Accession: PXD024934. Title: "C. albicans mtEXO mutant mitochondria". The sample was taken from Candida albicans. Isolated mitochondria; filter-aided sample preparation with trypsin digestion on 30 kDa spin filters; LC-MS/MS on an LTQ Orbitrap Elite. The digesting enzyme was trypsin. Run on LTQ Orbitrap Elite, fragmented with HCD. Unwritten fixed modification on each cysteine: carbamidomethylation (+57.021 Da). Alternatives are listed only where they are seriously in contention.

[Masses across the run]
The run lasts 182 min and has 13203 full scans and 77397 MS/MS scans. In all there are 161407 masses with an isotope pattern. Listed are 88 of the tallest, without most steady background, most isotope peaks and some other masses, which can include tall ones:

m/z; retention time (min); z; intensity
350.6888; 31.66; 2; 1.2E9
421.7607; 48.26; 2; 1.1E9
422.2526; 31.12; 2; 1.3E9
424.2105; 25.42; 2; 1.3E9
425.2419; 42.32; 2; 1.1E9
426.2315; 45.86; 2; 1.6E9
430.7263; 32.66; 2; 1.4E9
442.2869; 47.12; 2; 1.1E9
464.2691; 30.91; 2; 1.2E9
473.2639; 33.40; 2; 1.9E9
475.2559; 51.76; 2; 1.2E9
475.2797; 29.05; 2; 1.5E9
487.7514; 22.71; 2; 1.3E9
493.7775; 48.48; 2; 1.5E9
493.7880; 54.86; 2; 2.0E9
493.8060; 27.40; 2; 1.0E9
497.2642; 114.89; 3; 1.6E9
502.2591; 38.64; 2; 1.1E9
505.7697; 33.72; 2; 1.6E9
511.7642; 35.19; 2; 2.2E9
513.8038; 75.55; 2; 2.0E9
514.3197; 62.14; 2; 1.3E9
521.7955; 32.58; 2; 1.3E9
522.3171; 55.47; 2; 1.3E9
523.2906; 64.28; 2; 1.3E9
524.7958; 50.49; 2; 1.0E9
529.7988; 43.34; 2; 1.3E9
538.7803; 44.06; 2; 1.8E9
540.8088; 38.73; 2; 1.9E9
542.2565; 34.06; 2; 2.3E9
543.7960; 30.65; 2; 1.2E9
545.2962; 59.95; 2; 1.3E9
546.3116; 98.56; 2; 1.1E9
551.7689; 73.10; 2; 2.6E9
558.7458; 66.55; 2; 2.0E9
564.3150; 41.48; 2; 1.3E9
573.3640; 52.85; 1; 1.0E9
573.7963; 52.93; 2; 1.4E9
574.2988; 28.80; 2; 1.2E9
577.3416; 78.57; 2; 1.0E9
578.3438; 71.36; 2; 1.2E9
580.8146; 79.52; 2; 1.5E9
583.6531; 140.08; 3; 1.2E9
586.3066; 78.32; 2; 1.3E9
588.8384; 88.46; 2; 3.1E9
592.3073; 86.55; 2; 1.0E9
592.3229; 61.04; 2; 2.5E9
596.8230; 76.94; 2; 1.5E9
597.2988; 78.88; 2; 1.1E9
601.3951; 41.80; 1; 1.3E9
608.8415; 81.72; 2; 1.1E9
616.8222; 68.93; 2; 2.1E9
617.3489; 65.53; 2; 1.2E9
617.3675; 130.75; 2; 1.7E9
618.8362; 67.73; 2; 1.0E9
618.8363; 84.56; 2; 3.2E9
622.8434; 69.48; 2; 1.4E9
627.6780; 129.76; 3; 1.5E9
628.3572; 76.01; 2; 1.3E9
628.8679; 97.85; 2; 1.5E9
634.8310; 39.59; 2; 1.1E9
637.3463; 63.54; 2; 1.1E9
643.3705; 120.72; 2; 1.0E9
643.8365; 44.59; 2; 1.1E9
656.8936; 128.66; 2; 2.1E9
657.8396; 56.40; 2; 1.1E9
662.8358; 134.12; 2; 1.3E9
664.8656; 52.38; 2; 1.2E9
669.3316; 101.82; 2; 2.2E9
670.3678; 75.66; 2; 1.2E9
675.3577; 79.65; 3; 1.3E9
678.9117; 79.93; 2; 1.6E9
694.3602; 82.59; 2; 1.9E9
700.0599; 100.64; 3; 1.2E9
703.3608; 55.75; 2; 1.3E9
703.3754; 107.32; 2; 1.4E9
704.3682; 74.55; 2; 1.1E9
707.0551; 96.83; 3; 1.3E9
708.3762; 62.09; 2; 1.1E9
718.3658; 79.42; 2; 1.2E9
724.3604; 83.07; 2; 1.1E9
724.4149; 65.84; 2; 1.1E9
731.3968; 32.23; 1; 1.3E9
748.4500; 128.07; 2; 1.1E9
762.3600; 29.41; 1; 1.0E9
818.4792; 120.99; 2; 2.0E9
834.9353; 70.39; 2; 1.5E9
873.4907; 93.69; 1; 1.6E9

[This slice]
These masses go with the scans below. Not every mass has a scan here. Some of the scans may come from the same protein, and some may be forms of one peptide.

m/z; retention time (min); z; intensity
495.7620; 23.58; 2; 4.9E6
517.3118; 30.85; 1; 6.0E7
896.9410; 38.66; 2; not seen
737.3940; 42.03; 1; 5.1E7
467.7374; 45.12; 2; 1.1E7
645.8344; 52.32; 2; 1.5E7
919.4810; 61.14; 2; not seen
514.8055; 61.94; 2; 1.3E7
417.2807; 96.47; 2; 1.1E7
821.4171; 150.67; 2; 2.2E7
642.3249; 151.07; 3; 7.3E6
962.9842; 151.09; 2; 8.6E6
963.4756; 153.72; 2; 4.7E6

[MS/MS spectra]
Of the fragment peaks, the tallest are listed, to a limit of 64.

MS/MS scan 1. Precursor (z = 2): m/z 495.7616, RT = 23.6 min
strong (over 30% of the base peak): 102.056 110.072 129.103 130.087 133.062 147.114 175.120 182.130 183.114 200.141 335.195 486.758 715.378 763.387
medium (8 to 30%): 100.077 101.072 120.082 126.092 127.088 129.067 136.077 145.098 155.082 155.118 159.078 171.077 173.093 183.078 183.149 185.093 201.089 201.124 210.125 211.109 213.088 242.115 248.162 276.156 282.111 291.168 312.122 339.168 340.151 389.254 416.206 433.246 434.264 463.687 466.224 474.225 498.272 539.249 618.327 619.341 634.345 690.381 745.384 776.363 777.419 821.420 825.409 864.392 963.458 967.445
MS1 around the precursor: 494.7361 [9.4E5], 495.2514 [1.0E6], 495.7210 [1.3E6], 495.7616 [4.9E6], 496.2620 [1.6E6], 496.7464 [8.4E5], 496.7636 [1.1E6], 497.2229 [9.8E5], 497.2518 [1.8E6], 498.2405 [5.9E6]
First choice: QVEAEVSTK (0.99)
Source protein: Phosphatidate cytidylyltransferase (CDS1, A0A1D8PNV9)
Assigned peaks: y1-H2O at 129.103, y1 at 147.114, y1-NH3 at 130.087, y3 at 335.195, Imm-E at 102.056, parent-H2O 2+ at 486.758, a2 at 200.141, y7 at 763.387, y6 at 634.345, a1 at 101.072, b2-NH3 at 211.109, y4 at 434.264, y2 at 248.162, b5-H2O at 539.249, b3-H2O at 339.168, b2-H2O at 210.125, y7-H2O at 745.384, b3-NH3 at 340.151

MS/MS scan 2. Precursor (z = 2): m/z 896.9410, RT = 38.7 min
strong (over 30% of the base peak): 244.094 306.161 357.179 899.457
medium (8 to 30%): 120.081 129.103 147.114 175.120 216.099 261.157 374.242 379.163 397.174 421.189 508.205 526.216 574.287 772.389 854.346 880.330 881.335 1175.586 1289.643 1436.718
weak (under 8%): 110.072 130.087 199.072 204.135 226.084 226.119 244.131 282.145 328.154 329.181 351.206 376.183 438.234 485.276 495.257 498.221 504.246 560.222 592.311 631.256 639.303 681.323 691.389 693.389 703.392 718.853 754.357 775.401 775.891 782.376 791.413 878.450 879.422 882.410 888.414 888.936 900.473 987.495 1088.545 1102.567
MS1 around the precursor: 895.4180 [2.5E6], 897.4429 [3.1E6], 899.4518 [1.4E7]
First choice: NELFNSTSKPTPTNDK (0.98)
Source protein: Phosphatidate cytidylyltransferase (CDS1, A0A1D8PNV9)
Assigned peaks: b2 at 244.094, b3 at 357.179, y7 at 772.389, y1-H2O at 129.103, y5 at 574.287, a2 at 216.099, y12 at 1289.643, y1 at 147.114, Imm-F at 120.081, y13 at 1436.718, y11 at 1175.586, b2-H2O at 226.084, y14 2+ at 775.401, y1-NH3 at 130.087, y13 2+ at 718.853, parent-NH3 2+ at 888.414, y9 at 987.495, y10 at 1088.545, y3 at 376.183, y2-H2O at 244.131, y8 at 900.473, a3 at 329.181, b4 at 504.246

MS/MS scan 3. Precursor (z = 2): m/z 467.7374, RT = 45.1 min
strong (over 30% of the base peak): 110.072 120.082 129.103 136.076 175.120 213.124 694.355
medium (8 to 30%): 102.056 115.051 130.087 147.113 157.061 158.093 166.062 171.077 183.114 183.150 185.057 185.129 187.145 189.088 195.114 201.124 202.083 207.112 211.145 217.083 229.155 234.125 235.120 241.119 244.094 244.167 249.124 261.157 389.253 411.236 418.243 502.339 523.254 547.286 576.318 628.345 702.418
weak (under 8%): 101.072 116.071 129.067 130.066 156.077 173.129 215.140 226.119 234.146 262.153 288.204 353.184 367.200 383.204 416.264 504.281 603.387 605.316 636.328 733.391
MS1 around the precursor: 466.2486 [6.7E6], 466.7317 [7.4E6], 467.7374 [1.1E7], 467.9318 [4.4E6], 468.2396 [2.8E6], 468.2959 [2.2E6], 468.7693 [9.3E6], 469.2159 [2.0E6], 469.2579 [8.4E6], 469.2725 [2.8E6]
First choice: SNPLFDNK (0.98)
Source protein: Importin-95 (CAALFM_C102240WA, Q59VX7)
Assigned peaks: Imm-F at 120.082, y1-H2O at 129.103, y1 at 147.113, y1-NH3 at 130.087, y2 at 261.157, b2 at 202.083, y4 at 523.254, b2-NH3 at 185.057, y6 at 733.391, y6 2+ at 367.200

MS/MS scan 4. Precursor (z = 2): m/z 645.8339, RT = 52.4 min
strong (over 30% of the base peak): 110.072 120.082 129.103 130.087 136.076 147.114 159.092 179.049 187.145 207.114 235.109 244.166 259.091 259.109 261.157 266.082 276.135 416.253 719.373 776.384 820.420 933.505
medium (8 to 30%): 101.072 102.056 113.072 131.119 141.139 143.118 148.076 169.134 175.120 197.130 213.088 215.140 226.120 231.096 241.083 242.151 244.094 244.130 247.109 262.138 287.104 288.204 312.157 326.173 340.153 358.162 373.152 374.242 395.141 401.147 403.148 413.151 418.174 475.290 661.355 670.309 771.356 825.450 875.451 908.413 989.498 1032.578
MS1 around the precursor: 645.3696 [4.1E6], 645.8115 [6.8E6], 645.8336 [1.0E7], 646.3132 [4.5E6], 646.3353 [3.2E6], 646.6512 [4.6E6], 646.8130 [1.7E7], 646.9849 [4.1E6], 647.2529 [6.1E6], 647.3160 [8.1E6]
First choice: EEVLTSEQLSR (0.99)
Source protein: Phosphatidate cytidylyltransferase (CDS1, A0A1D8PNV9)
Assigned peaks: y7 at 820.420, y8 at 933.505, y6 at 719.373, b2 at 259.091, a2 at 231.096, y1 at 175.120, Imm-Q at 101.072, b2-H2O at 241.083, y9 at 1032.578, b3-H2O at 340.153, a1 at 102.056, b3 at 358.162

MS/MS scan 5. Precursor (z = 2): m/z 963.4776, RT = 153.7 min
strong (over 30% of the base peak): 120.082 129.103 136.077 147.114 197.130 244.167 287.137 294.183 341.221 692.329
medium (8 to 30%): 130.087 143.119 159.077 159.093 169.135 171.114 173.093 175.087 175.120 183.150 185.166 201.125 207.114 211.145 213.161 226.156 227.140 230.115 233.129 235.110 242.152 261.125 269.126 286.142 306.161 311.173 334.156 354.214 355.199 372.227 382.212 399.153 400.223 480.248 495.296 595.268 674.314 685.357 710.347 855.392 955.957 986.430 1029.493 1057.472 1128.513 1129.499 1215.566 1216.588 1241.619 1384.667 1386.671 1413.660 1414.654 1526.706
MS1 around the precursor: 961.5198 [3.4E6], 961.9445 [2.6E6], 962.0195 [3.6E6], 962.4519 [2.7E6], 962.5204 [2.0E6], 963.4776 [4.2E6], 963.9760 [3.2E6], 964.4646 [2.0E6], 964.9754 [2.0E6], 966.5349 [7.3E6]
First choice: SAAGLLGDIAAMYPN(+0.98)GEFK (0.99)
Source protein: Importin-95 (CAALFM_C102240WA, Q59VX7)
Assigned peaks: internal GLLG at 341.221, y6 at 692.329, Imm-F at 120.082, Imm-Y at 136.077, y1 at 147.114, y1-H2O at 129.103, y2 at 294.183, b4 at 287.137, y4 at 480.248, internal YP at 261.125, y7 at 855.392, b5-H2O at 382.212, b5 at 400.223, y10 at 1128.513, a5 at 372.227, b4-H2O at 269.126, internal YP-CO at 233.129, y1-NH3 at 130.087, y9 at 1057.472, internal PN(+0.98)GE at 399.153, b2 at 159.077, internal AGL at 242.152, y8 at 986.430, internal LGD at 286.142, y6-H2O at 674.314, b8 at 685.357, internal GL at 171.114, b6-H2O at 495.296, b3 at 230.115, internal GL-CO at 143.119

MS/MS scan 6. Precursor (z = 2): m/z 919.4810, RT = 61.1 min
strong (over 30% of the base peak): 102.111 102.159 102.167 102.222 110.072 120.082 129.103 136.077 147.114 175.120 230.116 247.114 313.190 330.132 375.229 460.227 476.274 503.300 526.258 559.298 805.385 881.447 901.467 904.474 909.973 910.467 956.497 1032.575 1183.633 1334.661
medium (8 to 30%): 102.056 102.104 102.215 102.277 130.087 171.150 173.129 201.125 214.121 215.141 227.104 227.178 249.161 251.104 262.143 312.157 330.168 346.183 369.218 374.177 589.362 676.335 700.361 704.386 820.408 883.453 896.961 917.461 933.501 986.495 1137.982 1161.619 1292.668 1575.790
First choice: YLNREEVLTSEQLSR isolated at M+1 (0.99)
Source protein: Phosphatidate cytidylyltransferase (CDS1, A0A1D8PNV9)
Assigned peaks: y1 at 175.120, Imm-Y at 136.077, parent-NH3 2+ at 910.467, parent-H2O 2+ at 909.973, y3 at 375.229, y4 at 503.300, b6 at 805.385, b11 at 1334.661, y9 at 1032.575, y8 at 933.501, a2 at 249.161, Imm-E at 102.056, b3-NH3 at 374.177, b13 at 1575.790, b5 at 676.335, y7 at 820.408, y10 at 1161.619

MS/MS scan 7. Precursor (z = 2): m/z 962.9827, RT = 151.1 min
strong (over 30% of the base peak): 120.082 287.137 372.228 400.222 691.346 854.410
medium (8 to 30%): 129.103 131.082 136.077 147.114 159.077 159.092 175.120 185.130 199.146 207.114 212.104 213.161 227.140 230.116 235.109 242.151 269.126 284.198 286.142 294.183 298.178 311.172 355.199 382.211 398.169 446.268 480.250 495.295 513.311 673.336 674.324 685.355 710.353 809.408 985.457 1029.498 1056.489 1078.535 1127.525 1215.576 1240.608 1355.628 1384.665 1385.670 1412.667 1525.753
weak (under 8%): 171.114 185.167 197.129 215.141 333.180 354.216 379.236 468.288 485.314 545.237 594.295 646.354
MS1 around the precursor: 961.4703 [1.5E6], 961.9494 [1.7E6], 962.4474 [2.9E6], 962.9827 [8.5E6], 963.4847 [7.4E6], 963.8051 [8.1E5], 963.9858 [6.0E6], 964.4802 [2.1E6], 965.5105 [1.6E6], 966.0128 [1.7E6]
Against scan 5, the neutral mass is about 0.99 Da lighter. Recurring here: that scan's b2, b3, b4, b5, b8, y1, y2 and y4. Shifted by that mass: that scan's y6 to 691.346, y7 to 854.410, y8 to 985.457, y9 to 1056.489, y10 to 1127.525.
First choice: SAAGLLGDIAAMYPNGEFK (0.99)
Source protein: Importin-95 (CAALFM_C102240WA, Q59VX7)
Assigned peaks: y6 at 691.346, b4 at 287.137, y7 at 854.410, b5 at 400.222, a5 at 372.228, Imm-F at 120.082, y10 at 1127.525, b4-H2O at 269.126, y13 at 1412.667, b5-H2O at 382.211, Imm-Y at 136.077, b2 at 159.077, internal PNGE at 398.169, y9 at 1056.489, y8 at 985.457, y1-H2O at 129.103, y1 at 147.114, internal AGL at 242.151, b3-H2O at 212.104, y2 at 294.183, y14 at 1525.753, y4 at 480.250, y6-NH3 at 674.324, a2 at 131.082, internal LGD at 286.142, b6-H2O at 495.295, internal GLL at 284.198, b3 at 230.116, y12 at 1355.628, internal IA at 185.130, y11 at 1240.608, y6-H2O at 673.336, b8 at 685.355, b6 at 513.311, y5 at 594.295, a6 at 485.314, internal GL at 171.114, internal PNGEF at 545.237
Further peaks fit a co-eluting peptide: SFSDTGIWGYYAEIADK/2 at m/z 961.95, with b2 at 235.109, y3 at 333.180, y4 at 446.268, y7 at 809.408, y9 at 1029.498, y10 at 1215.576

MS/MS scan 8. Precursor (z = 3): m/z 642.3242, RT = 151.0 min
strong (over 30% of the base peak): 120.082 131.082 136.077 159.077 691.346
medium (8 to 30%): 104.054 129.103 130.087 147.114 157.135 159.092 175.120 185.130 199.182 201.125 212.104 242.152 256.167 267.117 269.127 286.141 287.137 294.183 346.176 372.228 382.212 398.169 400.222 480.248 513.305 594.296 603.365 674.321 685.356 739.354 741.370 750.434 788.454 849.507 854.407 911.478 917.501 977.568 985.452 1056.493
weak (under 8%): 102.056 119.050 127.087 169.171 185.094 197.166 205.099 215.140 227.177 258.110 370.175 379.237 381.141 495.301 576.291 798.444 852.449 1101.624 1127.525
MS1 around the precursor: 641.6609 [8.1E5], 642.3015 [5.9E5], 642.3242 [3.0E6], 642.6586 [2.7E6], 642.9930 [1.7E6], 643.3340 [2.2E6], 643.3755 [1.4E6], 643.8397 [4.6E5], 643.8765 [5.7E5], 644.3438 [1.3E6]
The same neutral mass as scan 7, in a different charge state and at about the same time. The peaks in common include scan 7's y2, y4, y5, y6, y7, y8, y9 and y10.
First choice: SAAGLLGDIAAMYPNGEFK (0.99)
Source protein: Importin-95 (CAALFM_C102240WA, Q59VX7)
Assigned peaks: Imm-Y at 136.077, y6 at 691.346, Imm-F at 120.082, a2 at 131.082, b2 at 159.077, Imm-M at 104.054, y7 at 854.407, internal IA at 185.130, internal IAA at 256.167, internal PNGE at 398.169, internal IA-CO at 157.135, y1-H2O at 129.103, b3-H2O at 212.104, y2 at 294.183, b4-H2O at 269.127, y1 at 147.114, internal LGD at 286.141, b8 at 685.356, b5 at 400.222, y5 at 594.296, y9 at 1056.493, y4 at 480.248, y8 at 985.452, y6 2+ at 346.176, b5-H2O at 382.212, b4 at 287.137, internal AGL at 242.152, a5 at 372.228, b6 at 513.305, y6-NH3 at 674.321, y1-NH3 at 130.087, internal LL-CO at 199.182, y10 at 1127.525, b6-H2O at 495.301, b9 at 798.444, Imm-E at 102.056, internal LL at 227.177
Further peaks fit a co-eluting peptide: SAFGAVFPLFAR/2 at m/z 641.85, with y1 at 175.120, y5 at 603.365, y6 at 750.434, y7 at 849.507, y9 at 977.568

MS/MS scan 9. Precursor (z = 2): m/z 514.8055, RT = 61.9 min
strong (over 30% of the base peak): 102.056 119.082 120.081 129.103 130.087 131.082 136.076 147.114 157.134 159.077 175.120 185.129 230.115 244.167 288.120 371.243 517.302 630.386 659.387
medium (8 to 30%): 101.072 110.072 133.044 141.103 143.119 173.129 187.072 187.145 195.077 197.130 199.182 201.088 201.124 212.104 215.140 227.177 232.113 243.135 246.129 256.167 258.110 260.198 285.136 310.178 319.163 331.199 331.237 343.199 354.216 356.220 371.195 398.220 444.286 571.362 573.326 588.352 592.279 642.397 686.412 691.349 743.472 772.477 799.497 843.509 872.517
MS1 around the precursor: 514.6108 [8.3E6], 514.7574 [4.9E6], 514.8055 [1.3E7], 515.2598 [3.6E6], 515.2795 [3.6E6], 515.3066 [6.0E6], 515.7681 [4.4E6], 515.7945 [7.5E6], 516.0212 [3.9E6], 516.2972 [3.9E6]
First choice: TQLIEISPK (0.99)
Source protein: Phosphatidate cytidylyltransferase (CDS1, A0A1D8PNV9)
Assigned peaks: b2 at 230.115, y1 at 147.114, y2 at 244.167, y1-H2O at 129.103, Imm-E at 102.056, y1-NH3 at 130.087, y3 at 331.199, y7 at 799.497, y6 at 686.412, Imm-Q at 101.072, y5 at 573.326, b3 at 343.199, y4 at 444.286, b2-H2O at 212.104
Further peaks fit a co-eluting peptide: ALAIAAQTLR/2 at m/z 514.32, with y1 at 175.120, b2 at 185.129, b3 at 256.167, y5 at 588.352, y6 at 659.387, y7 at 772.477, y8 at 843.509

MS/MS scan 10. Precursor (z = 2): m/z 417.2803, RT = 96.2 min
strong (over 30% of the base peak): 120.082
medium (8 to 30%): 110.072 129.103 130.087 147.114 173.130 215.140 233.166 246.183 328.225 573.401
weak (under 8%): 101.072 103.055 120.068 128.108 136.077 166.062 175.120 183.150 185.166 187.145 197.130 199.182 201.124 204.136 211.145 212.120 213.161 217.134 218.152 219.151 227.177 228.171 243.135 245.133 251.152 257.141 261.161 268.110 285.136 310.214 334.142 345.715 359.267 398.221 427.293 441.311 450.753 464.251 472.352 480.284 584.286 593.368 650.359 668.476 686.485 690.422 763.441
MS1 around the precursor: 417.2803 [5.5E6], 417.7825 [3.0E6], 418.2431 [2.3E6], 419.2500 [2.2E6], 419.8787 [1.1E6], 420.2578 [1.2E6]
First choice: FLTLLVK (0.99)
Source protein: Phosphatidate cytidylyltransferase (CDS1, A0A1D8PNV9)
Assigned peaks: Imm-F at 120.082, a2 at 233.166, internal LT at 215.140, y1 at 147.114, internal LTL at 328.225, y5 at 573.401, y1-H2O at 129.103, y2 at 246.183, y1-NH3 at 130.087, internal LT-CO at 187.145, y3 at 359.267, y6 at 686.485, internal LTL-H2O at 310.214, b2 at 261.161, y4 at 472.352, internal LV-CO at 185.166, internal TLLV at 427.293, internal LL at 227.177, internal LT-H2O at 197.130, y6-H2O at 668.476, internal LV at 213.161, internal LTLL at 441.311, y2-H2O at 228.171, internal LL-CO at 199.182

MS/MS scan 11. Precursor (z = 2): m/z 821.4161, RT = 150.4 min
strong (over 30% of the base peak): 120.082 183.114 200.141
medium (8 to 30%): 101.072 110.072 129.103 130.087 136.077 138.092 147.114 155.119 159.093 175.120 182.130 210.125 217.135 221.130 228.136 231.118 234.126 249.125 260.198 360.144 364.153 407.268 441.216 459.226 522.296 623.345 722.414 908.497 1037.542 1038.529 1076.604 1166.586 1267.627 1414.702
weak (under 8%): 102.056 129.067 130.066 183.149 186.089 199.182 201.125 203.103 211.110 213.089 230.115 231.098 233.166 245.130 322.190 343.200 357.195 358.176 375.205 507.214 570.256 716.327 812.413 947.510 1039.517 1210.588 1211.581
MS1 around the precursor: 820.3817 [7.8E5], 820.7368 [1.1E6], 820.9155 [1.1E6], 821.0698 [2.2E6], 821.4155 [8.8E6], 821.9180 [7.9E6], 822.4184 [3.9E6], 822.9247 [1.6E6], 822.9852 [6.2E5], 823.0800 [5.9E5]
First choice: QVFTEEWVTDFIK (0.99)
Source protein: Importin-95 (CAALFM_C102240WA, Q59VX7)
Assigned peaks: Imm-F at 120.082, a2 at 200.141, internal VT-H2O at 183.114, b2 at 228.136, y1 at 147.114, y5 at 623.345, b2-H2O at 210.125, y11 at 1414.702, y7 at 908.497, y1-H2O at 129.103, Imm-W at 159.093, a1 at 101.072, y1-NH3 at 130.087, y6 at 722.414, y2 at 260.198, y8 at 1037.542, internal FT at 249.125, y3 at 407.268, internal TDF at 364.153, y9 at 1166.586, internal FT-CO at 221.130, internal TEE at 360.144, b4-NH3 at 459.226, y10 at 1267.627, y4 at 522.296, parent-H2O 2+ at 812.413, b3-NH3 at 358.176, internal TE at 231.098, Imm-E at 102.056, b3 at 375.205, internal TE-H2O at 213.089, b3-H2O at 357.195, b2-NH3 at 211.110, internal VT at 201.125, internal TE-CO at 203.103, internal FTEE at 507.214, b6-H2O at 716.327

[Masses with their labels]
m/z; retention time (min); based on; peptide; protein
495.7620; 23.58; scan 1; QVEAEVSTK; CDS1
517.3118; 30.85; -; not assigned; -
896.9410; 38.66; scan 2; NELFNSTSKPTPTNDK; CDS1
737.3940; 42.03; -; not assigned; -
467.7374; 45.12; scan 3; SNPLFDNK; Importin-95 (Q59VX7)
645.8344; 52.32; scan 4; EEVLTSEQLSR; CDS1
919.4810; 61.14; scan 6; YLNREEVLTSEQLSR isolated at M+1; CDS1
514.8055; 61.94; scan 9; TQLIEISPK; CDS1
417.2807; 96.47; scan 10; FLTLLVK; CDS1
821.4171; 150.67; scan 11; QVFTEEWVTDFIK; Importin-95 (Q59VX7)
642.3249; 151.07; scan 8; SAAGLLGDIAAMYPNGEFK; Importin-95 (Q59VX7)
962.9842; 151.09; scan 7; SAAGLLGDIAAMYPNGEFK; Importin-95 (Q59VX7)
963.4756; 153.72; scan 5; SAAGLLGDIAAMYPN(+0.98)GEFK; Importin-95 (Q59VX7)

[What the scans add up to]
- Scans 1, 2, 4, 6, 9 and 10: 6 peptides of Phosphatidate cytidylyltransferase (CDS1, A0A1D8PNV9). These scans cover residues 12-20, 29-44, 154-160, 245-253 and 430-444 of its 451 residues.
- Scans 3, 5, 7, 8 and 11: 3 peptides of Importin-95 (CAALFM_C102240WA, Q59VX7). These scans cover residues 811-842 and 846-853 of its 875 residues.